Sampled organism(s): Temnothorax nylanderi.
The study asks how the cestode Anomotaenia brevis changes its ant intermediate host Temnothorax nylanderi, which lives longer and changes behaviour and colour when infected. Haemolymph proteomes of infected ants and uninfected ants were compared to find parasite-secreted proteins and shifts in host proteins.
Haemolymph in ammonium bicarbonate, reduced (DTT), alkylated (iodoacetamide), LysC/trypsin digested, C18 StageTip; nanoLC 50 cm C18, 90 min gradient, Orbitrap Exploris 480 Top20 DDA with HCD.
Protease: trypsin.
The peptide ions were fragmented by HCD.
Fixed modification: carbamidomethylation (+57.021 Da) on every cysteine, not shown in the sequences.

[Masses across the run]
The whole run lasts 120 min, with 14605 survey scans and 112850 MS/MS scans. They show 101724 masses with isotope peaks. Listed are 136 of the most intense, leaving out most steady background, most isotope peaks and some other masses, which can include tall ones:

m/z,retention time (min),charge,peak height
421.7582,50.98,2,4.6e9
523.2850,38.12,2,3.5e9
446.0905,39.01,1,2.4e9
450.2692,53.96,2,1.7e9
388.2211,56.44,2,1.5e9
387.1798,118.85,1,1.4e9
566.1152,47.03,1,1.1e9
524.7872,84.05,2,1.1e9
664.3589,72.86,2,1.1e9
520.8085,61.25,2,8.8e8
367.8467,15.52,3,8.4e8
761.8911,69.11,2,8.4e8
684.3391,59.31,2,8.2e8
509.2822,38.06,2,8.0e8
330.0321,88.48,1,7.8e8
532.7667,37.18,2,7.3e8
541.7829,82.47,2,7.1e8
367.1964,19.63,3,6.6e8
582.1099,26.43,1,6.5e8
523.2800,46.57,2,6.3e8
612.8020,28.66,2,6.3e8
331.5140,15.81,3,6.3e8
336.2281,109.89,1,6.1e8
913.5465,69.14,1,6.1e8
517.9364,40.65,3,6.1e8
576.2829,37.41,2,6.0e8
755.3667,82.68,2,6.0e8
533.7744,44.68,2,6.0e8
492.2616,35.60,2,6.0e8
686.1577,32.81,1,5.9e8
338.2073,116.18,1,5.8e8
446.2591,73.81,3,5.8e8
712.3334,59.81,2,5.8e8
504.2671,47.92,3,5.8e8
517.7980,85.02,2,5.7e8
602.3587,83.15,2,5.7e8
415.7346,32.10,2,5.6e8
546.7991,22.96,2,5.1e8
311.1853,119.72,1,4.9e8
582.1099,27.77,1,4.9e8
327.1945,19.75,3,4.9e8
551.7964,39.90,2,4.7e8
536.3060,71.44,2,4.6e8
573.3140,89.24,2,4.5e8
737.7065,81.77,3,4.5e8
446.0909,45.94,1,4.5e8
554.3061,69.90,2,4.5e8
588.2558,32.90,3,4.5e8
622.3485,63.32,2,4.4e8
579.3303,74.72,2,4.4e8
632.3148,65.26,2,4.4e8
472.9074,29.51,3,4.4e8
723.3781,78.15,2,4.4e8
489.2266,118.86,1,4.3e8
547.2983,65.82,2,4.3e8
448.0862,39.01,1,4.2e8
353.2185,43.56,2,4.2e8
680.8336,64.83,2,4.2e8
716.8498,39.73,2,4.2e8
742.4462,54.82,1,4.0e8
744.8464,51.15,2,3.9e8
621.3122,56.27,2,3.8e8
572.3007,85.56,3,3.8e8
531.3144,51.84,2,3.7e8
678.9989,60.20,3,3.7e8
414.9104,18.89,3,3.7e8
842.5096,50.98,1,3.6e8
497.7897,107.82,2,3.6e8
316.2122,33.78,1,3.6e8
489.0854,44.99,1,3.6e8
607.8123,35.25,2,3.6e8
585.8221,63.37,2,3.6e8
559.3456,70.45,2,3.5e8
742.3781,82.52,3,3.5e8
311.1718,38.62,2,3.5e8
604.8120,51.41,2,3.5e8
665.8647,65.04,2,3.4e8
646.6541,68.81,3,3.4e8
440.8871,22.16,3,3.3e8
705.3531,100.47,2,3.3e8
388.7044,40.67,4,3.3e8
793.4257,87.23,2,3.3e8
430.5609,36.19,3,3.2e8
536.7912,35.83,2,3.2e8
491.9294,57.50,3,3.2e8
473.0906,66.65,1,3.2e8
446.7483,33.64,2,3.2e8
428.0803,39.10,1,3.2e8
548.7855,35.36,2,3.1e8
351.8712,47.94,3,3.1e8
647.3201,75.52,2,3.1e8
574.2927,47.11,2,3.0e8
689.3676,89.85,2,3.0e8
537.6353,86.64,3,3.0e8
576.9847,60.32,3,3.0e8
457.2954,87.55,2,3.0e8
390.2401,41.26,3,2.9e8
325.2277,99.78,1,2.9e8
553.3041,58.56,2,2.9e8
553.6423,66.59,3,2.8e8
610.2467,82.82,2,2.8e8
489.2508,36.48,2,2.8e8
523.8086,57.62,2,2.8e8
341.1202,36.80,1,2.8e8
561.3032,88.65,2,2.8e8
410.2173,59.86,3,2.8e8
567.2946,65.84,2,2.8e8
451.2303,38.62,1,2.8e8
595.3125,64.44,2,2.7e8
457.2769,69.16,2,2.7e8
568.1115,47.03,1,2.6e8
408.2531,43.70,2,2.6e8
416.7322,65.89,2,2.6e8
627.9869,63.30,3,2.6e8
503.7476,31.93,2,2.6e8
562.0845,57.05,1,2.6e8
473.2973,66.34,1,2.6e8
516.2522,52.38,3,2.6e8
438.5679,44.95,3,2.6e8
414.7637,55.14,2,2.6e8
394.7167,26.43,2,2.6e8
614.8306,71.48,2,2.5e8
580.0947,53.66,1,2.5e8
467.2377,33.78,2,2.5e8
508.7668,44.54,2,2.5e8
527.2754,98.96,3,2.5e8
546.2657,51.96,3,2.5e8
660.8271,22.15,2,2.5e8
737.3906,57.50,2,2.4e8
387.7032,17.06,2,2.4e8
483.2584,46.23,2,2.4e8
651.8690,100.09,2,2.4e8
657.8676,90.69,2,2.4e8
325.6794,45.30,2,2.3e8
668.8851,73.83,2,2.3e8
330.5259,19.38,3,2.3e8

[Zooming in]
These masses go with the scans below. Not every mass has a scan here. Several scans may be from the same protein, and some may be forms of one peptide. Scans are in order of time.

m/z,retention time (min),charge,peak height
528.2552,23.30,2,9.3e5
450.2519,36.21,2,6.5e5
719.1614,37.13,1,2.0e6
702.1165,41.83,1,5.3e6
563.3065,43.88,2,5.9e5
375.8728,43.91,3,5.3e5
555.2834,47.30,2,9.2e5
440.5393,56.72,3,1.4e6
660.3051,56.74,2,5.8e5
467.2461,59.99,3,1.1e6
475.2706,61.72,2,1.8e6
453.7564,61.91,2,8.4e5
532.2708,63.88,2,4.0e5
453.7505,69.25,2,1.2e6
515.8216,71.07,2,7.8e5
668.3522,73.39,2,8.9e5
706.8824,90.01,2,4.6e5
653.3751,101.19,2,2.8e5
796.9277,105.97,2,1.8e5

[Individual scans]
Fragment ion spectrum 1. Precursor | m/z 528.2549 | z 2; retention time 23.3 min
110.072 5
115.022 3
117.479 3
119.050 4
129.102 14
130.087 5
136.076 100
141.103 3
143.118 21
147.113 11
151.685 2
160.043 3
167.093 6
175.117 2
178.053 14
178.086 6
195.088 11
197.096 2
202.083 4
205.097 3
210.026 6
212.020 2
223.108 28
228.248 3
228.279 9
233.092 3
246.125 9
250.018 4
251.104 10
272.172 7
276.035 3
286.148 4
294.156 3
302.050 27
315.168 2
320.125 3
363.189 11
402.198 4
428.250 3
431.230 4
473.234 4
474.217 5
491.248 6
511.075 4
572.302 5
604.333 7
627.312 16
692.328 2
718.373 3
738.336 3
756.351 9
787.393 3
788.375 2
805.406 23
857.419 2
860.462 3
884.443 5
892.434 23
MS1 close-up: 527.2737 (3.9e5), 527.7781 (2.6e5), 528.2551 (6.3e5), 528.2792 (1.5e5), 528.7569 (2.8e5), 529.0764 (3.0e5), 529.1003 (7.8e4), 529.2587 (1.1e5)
Putative peptide: YSSNLQTDK 0.99
Protein: alpha-mannosidase (DBV15_05645, A0A4S2JN38, Temnothorax longispinosus)
Ions assigned: 129.102 is y1-H2O, 130.087 is y1-NH3, 136.076 is Imm-Y, 147.113 is y1, 202.083 is int SN, 223.108 is a2, 233.092 is b2-H2O, 246.125 is y4²⁺, 251.104 is b2, 294.156 is y5-NH3²⁺, 315.168 is int SNL, 320.125 is b3-H2O, 363.189 is y3, 402.198 is int SSNL, 473.234 is y4-H2O, 474.217 is y4-NH3, 491.248 is y4, 604.333 is y5, 718.373 is y6, 787.393 is y7-H2O, 788.375 is y7-NH3, 805.406 is y7, 892.434 is y8

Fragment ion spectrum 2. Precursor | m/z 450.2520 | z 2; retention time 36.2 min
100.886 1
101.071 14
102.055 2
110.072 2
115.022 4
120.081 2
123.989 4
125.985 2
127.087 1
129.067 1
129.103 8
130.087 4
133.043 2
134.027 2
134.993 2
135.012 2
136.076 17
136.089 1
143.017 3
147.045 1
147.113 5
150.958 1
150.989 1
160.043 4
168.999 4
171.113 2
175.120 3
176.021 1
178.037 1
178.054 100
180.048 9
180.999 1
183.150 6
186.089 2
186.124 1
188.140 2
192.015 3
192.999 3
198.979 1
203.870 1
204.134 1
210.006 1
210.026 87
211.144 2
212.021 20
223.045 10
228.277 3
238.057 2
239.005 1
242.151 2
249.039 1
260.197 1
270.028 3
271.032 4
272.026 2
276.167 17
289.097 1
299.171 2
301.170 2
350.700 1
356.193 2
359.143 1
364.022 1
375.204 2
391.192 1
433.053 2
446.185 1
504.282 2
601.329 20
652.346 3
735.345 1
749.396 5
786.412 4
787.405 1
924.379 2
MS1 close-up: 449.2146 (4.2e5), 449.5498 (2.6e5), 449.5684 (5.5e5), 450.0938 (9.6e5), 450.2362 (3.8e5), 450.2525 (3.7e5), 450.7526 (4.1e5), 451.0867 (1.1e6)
Putative peptide: LGQPLDTR 0.90
Protein: Uncharacterized protein LOC112460947 (LOC112460947, A0A6J1QKX4, Temnothorax curvispinosus)
Ions assigned: 101.071 is Imm-Q, 171.113 is b2, 175.120 is y1, 276.167 is y2, 299.171 is b3, 301.170 is y5²⁺, 356.193 is y6-H2O²⁺, 391.192 is y3, 504.282 is y4, 601.329 is y5, 786.412 is y7

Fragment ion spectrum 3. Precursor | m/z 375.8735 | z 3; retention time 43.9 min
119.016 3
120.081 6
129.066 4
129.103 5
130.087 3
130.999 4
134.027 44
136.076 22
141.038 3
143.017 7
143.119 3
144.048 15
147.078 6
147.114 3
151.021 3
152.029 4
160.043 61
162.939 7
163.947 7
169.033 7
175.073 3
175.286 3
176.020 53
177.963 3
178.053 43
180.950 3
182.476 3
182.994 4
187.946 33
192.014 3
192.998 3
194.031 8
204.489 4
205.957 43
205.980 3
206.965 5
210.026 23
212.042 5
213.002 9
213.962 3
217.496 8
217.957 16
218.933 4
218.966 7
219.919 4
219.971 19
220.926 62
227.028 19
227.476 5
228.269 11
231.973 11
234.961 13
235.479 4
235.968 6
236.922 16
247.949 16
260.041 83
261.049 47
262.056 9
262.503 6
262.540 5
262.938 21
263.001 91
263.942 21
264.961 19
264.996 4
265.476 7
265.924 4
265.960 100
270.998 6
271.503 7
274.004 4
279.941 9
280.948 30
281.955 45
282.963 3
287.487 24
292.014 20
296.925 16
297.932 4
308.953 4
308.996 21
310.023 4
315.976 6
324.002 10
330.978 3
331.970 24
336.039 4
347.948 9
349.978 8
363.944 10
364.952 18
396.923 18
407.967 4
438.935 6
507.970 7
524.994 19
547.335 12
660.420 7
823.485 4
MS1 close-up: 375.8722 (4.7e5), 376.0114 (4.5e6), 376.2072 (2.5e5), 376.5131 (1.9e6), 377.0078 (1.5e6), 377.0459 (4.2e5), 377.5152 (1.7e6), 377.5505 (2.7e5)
Putative peptide: SSGAYIFRPK 0.90
Protein: alpha-mannosidase (DBV15_05645, A0A4S2JN38, Temnothorax longispinosus)
Ions assigned: 120.081 is Imm-F, 129.103 is y1-H2O, 130.087 is y1-NH3, 136.076 is Imm-Y, 147.078 is a2, 147.114 is y1, 175.073 is b2, 547.335 is y4, 660.420 is y5, 823.485 is y6

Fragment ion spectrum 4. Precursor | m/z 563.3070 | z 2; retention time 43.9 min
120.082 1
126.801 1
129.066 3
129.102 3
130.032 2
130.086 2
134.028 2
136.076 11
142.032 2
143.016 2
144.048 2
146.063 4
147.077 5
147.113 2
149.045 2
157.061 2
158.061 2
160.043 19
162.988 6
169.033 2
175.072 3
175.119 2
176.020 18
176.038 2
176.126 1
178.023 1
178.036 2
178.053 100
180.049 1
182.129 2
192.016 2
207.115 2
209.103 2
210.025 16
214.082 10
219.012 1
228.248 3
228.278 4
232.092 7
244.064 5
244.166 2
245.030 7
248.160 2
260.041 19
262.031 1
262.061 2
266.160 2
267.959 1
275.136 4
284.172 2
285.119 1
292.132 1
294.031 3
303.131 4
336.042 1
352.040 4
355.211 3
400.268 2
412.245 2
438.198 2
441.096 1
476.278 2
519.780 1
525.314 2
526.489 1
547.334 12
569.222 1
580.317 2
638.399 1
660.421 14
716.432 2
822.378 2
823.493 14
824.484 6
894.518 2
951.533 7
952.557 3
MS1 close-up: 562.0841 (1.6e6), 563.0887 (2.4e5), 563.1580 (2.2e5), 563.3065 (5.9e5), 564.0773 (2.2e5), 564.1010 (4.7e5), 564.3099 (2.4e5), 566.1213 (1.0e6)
The same neutral mass as scan 3, in a different charge state and at about the same time. Shared peaks include scan 3's b2, y1, y4, y5 and y6.
Putative peptide: SSGAYIFRPK 0.99
Protein: alpha-mannosidase (DBV15_05645, A0A4S2JN38, Temnothorax longispinosus)
Ions assigned: 120.082 is Imm-F, 129.102 is y1-H2O, 130.086 is y1-NH3, 136.076 is Imm-Y, 147.077 is a2, 147.113 is y1, 157.061 is b2-H2O, 175.072 is b2, 214.082 is b3-H2O, 232.092 is b3, 244.166 is y2, 275.136 is a4, 285.119 is b4-H2O, 292.132 is int GAY, 303.131 is b4, 400.268 is y3, 412.245 is y6²⁺, 476.278 is y8²⁺, 519.780 is y9²⁺, 547.334 is y4, 660.421 is y5, 823.493 is y6, 894.518 is y7, 951.533 is y8

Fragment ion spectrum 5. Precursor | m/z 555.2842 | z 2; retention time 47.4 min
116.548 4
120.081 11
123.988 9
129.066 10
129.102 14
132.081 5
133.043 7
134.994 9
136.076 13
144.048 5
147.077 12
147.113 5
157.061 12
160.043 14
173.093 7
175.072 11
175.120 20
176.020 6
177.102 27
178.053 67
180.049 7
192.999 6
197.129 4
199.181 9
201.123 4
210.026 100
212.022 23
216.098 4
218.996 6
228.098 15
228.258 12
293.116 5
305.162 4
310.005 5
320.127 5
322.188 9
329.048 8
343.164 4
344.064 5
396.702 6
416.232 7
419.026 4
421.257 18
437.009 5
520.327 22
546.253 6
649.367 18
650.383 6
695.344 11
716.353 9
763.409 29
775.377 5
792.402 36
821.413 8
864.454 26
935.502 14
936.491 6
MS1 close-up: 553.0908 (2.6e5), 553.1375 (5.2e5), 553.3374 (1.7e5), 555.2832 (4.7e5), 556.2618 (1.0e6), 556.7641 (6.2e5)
Putative peptide: SSATNEVVFR 0.99
Protein: alpha-mannosidase (DBV15_05645, A0A4S2JN38, Temnothorax longispinosus)
Ions assigned: 120.081 is Imm-F, 147.077 is a2, 157.061 is b2-H2O, 175.072 is b2, 175.120 is y1, 228.098 is b3-H2O, 305.162 is y2-NH3, 322.188 is y2, 343.164 is int NEV, 421.257 is y3, 520.327 is y4, 649.367 is y5, 763.409 is y6, 864.454 is y7, 935.502 is y8

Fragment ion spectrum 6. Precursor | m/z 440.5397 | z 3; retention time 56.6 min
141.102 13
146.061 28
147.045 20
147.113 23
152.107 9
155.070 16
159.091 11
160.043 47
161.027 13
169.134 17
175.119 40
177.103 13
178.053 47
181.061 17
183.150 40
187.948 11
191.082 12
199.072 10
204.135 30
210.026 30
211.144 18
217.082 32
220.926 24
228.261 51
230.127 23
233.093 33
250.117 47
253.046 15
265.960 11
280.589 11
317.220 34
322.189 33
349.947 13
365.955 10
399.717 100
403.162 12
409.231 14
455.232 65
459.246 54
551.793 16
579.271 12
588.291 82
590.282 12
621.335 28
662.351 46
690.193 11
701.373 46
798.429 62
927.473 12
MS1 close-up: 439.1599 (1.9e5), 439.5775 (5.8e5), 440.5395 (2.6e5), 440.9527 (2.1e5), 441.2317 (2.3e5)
Putative peptide: NYDEPLEHFR 0.99
Protein: alpha-mannosidase (DBV15_05645, A0A4S2JN38, Temnothorax longispinosus)
Ions assigned: 175.119 is y1, 183.150 is int PL-CO, 211.144 is int PL, 230.127 is y3²⁺, 250.117 is a2, 322.189 is y2, 399.717 is y6²⁺, 455.232 is y7-H2O²⁺, 459.246 is y3, 588.291 is y4, 701.373 is y5, 798.429 is y6, 927.473 is y7

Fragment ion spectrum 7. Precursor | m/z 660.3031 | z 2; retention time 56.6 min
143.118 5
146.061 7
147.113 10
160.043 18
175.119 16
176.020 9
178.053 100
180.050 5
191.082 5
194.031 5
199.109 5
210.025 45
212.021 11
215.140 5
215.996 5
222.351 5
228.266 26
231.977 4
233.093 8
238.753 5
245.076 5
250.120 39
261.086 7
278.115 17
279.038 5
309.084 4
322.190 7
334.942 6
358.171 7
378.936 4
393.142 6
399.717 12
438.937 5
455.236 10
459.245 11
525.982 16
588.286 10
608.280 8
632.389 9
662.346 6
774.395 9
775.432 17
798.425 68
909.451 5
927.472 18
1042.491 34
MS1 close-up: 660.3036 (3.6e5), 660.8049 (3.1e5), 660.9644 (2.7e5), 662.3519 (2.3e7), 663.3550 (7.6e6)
Same neutral mass as scan 6, in a different charge state and at about the same time. Shared peaks include that scan's y1, y2, y3, y4, y6, y6²⁺ and y7.
Putative peptide: NYDEPLEHFR 0.99
Protein: alpha-mannosidase (DBV15_05645, A0A4S2JN38, Temnothorax longispinosus)
Ions assigned: 175.119 is y1, 245.076 is int DE, 250.120 is a2, 261.086 is b2-NH3, 278.115 is b2, 322.190 is y2, 393.142 is b3, 399.717 is y6²⁺, 455.236 is y7-H2O²⁺, 459.245 is y3, 588.286 is y4, 798.425 is y6, 909.451 is y7-H2O, 927.472 is y7, 1042.491 is y8

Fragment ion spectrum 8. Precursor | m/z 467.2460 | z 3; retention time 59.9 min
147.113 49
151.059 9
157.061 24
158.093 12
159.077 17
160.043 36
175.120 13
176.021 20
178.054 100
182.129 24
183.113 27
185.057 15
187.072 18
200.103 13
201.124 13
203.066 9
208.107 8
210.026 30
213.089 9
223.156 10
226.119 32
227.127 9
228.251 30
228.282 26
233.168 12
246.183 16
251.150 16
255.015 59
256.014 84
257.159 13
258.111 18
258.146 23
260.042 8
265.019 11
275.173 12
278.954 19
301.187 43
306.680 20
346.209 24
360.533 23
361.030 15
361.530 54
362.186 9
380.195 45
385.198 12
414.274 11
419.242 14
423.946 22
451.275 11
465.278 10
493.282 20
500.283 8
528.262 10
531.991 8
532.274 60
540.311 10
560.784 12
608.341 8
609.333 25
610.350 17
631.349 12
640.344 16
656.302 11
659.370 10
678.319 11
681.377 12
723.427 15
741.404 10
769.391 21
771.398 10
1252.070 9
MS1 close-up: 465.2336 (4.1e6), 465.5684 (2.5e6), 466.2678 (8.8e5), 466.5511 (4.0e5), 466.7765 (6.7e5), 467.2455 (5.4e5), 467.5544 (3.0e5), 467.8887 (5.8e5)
Putative peptide: LEHLFEVGEAQK 0.99
Protein: alpha-mannosidase (DBV15_05645, A0A4S2JN38, Temnothorax longispinosus)
Ions assigned: 147.113 is y1, 257.159 is y2-H2O, 258.111 is int GEA, 258.146 is y2-NH3, 275.173 is y2, 346.209 is y3, 362.186 is b3-H2O, 380.195 is b3, 385.198 is b6²⁺, 493.282 is b4, 532.274 is y5, 631.349 is y6, 640.344 is b5, 769.391 is b6

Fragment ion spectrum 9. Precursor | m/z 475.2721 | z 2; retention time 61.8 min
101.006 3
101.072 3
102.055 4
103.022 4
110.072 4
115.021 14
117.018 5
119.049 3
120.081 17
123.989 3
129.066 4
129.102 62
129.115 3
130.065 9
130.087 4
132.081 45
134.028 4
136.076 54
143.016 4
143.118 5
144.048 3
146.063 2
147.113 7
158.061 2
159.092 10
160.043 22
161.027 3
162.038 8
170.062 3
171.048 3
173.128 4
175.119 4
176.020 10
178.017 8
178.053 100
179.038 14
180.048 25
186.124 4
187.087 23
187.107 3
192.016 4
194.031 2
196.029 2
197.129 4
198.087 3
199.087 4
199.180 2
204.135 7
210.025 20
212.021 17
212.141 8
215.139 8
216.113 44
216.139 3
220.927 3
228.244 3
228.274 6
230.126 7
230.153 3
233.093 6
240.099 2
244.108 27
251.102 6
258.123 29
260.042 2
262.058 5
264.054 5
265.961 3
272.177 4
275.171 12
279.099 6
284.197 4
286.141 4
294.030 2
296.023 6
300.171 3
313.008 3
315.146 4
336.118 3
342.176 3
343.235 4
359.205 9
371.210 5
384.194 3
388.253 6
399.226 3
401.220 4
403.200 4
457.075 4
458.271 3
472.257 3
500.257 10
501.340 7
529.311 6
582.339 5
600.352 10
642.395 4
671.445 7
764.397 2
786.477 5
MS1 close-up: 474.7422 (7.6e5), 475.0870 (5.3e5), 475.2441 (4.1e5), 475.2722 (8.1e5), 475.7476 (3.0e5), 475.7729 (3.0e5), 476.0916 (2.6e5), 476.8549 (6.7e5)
Putative peptide: YDGIIIAGK 0.90
Protein: 60S ribosomal protein L11 (LOC112462015, A0A6J1QQM3, Temnothorax curvispinosus)
Ions assigned: 129.102 is y1-H2O, 130.087 is y1-NH3, 136.076 is Imm-Y, 147.113 is y1, 186.124 is y2-H2O, 187.107 is y2-NH3, 204.135 is y2, 251.102 is a2, 275.171 is y3, 279.099 is b2, 336.118 is b3, 388.253 is y4, 501.340 is y5, 671.445 is y7, 786.477 is y8

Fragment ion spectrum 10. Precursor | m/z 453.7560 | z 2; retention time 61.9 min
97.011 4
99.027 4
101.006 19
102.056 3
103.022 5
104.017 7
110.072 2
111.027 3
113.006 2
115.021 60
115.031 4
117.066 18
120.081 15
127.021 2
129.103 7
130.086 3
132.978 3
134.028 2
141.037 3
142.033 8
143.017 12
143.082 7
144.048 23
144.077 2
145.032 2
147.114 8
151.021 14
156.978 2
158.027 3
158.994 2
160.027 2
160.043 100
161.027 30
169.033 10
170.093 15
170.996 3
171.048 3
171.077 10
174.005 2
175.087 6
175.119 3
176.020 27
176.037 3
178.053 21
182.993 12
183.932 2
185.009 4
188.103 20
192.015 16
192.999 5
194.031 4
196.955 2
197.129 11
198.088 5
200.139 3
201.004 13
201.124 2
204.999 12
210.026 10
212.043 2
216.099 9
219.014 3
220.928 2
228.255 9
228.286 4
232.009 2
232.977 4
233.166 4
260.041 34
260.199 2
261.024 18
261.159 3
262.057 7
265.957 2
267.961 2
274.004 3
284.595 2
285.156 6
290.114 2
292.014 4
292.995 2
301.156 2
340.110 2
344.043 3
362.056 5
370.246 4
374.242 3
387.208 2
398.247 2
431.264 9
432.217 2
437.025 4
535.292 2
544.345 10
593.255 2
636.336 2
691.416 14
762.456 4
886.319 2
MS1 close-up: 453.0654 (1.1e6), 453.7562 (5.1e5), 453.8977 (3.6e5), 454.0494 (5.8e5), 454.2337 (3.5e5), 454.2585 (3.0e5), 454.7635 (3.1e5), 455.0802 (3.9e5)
Putative peptide: TNGLFLNK 0.40
Protein: Uncharacterized protein LOC112468712 (LOC112468712, A0A6J1RMC6, Temnothorax curvispinosus), if the peptide is right
Ions assigned: 120.081 is Imm-F, 129.103 is y1-H2O, 130.086 is y1-NH3, 147.114 is y1, 188.103 is a2, 198.088 is b2-H2O, 216.099 is b2, 261.159 is y2, 374.242 is y3, 691.416 is y6

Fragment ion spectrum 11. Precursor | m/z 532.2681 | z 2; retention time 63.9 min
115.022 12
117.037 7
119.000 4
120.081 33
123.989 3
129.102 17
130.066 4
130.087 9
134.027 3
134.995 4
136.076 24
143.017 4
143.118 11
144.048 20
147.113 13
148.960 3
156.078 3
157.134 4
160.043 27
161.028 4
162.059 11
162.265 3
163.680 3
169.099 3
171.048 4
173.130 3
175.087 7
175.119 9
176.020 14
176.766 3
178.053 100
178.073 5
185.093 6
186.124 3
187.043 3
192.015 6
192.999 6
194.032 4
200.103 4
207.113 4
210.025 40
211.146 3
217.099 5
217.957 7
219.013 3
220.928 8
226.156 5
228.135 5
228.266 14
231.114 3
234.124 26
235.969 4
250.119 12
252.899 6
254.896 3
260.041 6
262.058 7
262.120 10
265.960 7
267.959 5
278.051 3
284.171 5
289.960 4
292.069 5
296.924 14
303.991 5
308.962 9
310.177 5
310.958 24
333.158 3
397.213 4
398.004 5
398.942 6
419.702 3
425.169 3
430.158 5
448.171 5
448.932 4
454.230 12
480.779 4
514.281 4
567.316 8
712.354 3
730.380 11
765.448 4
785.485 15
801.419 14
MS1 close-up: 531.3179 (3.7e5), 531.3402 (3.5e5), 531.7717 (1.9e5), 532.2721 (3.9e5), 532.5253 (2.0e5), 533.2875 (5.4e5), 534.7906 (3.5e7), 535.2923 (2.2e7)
Putative peptide: NFAYIGSYK at M+1 0.98
Protein: alpha-mannosidase (DBV15_05645, A0A4S2JN38, Temnothorax longispinosus)
Ions assigned: 120.081 is Imm-F, 129.102 is y1-H2O, 130.087 is y1-NH3, 136.076 is Imm-Y, 147.113 is y1, 234.124 is a2, 262.120 is b2, 310.177 is y2, 333.158 is b3, 397.213 is y3, 454.230 is y4, 567.316 is y5, 730.380 is y6, 801.419 is y7

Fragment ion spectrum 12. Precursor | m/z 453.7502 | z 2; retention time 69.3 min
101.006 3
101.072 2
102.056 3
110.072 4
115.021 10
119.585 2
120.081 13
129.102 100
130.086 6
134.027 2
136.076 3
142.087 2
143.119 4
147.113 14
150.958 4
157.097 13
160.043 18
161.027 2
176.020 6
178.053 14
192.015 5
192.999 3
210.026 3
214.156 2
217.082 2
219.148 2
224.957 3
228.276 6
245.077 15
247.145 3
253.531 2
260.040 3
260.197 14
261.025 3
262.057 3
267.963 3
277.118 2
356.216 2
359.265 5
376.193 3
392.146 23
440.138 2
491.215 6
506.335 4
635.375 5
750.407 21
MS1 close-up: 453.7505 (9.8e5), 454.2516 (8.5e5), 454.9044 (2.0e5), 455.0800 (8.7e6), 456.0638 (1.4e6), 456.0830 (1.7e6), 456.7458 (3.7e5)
Putative peptide: GVDEFVLK 0.99
Protein: alpha-mannosidase (DBV15_05645, A0A4S2JN38, Temnothorax longispinosus)
Ions assigned: 102.056 is Imm-E, 120.081 is Imm-F, 129.102 is a2, 130.086 is y1-NH3, 147.113 is y1, 157.097 is b2, 217.082 is int DE-CO, 219.148 is int FV-CO, 245.077 is int DE, 247.145 is int FV, 260.197 is y2, 277.118 is int EF, 359.265 is y3, 392.146 is int DEF, 491.215 is int VDEF, 506.335 is y4, 635.375 is y5, 750.407 is y6

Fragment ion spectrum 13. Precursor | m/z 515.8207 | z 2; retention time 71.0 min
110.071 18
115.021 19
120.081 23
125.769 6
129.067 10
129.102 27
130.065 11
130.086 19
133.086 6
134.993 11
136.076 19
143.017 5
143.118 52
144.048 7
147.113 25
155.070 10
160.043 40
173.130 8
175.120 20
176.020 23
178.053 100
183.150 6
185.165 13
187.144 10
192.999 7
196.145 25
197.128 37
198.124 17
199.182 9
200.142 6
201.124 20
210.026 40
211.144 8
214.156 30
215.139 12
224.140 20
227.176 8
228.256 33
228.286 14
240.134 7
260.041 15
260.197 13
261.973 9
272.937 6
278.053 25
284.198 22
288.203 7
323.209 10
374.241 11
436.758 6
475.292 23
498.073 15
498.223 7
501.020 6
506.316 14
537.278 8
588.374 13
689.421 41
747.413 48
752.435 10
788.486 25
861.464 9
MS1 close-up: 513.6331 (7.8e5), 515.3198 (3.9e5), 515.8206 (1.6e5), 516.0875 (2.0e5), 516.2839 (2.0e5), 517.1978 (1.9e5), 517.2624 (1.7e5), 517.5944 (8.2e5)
Putative peptide: QLVTLTNLK at M+1 0.99
Protein: a variant or close relative of alpha-mannosidase (DBV15_05645, A0A4S2JN38, Temnothorax longispinosus)
Ions assigned: 129.102 is y1-H2O, 130.086 is y1-NH3, 147.113 is y1, 214.156 is a2, 224.140 is b2-H2O, 260.197 is y2, 323.209 is b3-H2O, 374.241 is y3, 475.292 is y4, 506.316 is precursor-H2O²⁺, 588.374 is y5, 689.421 is y6, 752.435 is b7-H2O, 788.486 is y7

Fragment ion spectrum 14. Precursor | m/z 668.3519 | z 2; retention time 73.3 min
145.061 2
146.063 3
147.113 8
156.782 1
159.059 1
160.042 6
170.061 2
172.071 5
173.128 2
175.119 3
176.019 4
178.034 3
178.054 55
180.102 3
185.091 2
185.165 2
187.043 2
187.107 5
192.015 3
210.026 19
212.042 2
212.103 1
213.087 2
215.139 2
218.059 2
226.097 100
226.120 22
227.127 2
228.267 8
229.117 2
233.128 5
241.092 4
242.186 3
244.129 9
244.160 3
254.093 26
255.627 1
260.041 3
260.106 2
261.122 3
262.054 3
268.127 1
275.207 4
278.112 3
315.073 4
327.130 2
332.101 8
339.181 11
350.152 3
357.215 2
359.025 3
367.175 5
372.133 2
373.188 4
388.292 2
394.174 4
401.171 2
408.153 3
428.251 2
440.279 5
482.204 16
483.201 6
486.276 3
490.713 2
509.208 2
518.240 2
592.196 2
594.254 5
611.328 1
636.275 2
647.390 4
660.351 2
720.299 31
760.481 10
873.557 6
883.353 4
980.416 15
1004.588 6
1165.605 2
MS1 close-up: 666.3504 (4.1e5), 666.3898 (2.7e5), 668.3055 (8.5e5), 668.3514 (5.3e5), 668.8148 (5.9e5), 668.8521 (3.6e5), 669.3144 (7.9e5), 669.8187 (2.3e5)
Putative peptide: no peptide assigned

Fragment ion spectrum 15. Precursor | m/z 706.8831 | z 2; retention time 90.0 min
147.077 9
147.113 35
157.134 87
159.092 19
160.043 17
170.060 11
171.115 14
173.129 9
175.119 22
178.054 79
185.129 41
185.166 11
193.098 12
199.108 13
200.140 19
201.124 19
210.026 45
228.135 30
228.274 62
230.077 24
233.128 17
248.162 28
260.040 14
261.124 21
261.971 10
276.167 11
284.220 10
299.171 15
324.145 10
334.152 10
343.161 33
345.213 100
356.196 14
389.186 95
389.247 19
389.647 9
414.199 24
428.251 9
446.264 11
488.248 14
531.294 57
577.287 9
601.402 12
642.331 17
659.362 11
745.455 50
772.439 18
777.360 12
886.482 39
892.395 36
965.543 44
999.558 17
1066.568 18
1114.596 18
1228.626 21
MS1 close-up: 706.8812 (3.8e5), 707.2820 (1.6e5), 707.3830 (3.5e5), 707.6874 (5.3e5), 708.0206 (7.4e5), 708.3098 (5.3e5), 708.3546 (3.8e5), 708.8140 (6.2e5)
Putative peptide: ALNDLNLQWPTK 0.99
Protein: alpha-mannosidase (DBV15_05645, A0A4S2JN38, Temnothorax longispinosus)
Ions assigned: 147.113 is y1, 157.134 is a2, 159.092 is Imm-W, 185.129 is b2, 248.162 is y2, 299.171 is b3, 343.161 is int LND, 345.213 is y3, 356.196 is int NLQ, 414.199 is b4, 531.294 is y4, 642.331 is y5-NH3, 659.362 is y5, 772.439 is y6, 886.482 is y7, 999.558 is y8, 1114.596 is y9, 1228.626 is y10

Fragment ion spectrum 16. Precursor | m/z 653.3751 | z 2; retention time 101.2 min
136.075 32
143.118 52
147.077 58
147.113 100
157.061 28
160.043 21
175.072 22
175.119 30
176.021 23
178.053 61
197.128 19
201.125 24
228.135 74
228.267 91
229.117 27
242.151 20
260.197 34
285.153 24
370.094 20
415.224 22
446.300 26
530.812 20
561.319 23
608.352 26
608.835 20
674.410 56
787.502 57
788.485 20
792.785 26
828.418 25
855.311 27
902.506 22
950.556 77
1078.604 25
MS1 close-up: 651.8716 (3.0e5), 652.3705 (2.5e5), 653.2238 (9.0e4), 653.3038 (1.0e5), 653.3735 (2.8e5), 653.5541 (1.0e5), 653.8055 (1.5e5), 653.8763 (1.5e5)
Putative peptide: AGVQYILDSVIK 0.99
Protein: alpha-mannosidase (DBV15_05645, A0A4S2JN38, Temnothorax longispinosus)
Ions assigned: 136.075 is Imm-Y, 147.113 is y1, 201.125 is int LD-CO, 228.135 is b3, 229.117 is int LD, 260.197 is y2, 446.300 is y4, 561.319 is y5, 674.410 is y6, 950.556 is y8

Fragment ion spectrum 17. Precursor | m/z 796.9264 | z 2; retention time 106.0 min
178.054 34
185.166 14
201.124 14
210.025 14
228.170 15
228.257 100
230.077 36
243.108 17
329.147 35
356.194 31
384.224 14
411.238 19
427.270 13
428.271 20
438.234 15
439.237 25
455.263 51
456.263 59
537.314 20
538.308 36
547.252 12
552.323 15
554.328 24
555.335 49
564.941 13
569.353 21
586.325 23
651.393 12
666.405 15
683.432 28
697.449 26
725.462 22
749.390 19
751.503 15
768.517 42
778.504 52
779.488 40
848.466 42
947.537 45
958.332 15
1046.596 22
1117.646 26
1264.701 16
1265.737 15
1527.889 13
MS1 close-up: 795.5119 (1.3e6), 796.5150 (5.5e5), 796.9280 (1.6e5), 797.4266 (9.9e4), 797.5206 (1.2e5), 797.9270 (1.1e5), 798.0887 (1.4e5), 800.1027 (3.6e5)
Putative peptide: NDVFAVVVYNPLSR 0.99
Protein: alpha-mannosidase (DBV15_05645, A0A4S2JN38, Temnothorax longispinosus)
Ions assigned: 230.077 is b2, 329.147 is b3, 455.263 is y4-NH3, 547.252 is b5, 586.325 is y5, 749.390 is y6, 848.466 is y7, 947.537 is y8, 1046.596 is y9, 1117.646 is y10, 1264.701 is y11

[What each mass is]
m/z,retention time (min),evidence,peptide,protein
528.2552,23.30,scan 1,YSSNLQTDK,alpha-mannosidase (A0A4S2JN38)
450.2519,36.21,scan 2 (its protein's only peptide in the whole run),LGQPLDTR,Uncharacterized protein LOC112460947 (A0A6J1QKX4) (rests on one peptide)
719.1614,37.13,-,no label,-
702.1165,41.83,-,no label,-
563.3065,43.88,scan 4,SSGAYIFRPK,alpha-mannosidase (A0A4S2JN38)
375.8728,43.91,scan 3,SSGAYIFRPK,alpha-mannosidase (A0A4S2JN38)
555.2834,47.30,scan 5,SSATNEVVFR,alpha-mannosidase (A0A4S2JN38)
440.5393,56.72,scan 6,NYDEPLEHFR,alpha-mannosidase (A0A4S2JN38)
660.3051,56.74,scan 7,NYDEPLEHFR,alpha-mannosidase (A0A4S2JN38)
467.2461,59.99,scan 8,LEHLFEVGEAQK,alpha-mannosidase (A0A4S2JN38)
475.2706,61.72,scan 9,YDGIIIAGK,60S ribosomal protein L11 (A0A6J1QQM3)
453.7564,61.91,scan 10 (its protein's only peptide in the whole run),TNGLFLNK (only a guess),"Uncharacterized protein LOC112468712 (A0A6J1RMC6), if the peptide is right (rests on one peptide)"
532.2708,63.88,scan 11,NFAYIGSYK at M+1,alpha-mannosidase (A0A4S2JN38)
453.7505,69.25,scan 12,GVDEFVLK,alpha-mannosidase (A0A4S2JN38)
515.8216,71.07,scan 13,QLVTLTNLK at M+1,a variant or close relative of alpha-mannosidase (A0A4S2JN38)
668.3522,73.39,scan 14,no label,-
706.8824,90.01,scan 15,ALNDLNLQWPTK,alpha-mannosidase (A0A4S2JN38)
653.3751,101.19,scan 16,AGVQYILDSVIK,alpha-mannosidase (A0A4S2JN38)
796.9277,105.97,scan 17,NDVFAVVVYNPLSR,alpha-mannosidase (A0A4S2JN38)

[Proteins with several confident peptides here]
- Scans 1, 3, 4, 5, 6, 7, 8, 11, 12, 13, 15, 16 and 17: 11 peptides of alpha-mannosidase (DBV15_05645, A0A4S2JN38, Temnothorax longispinosus) or of its close relatives.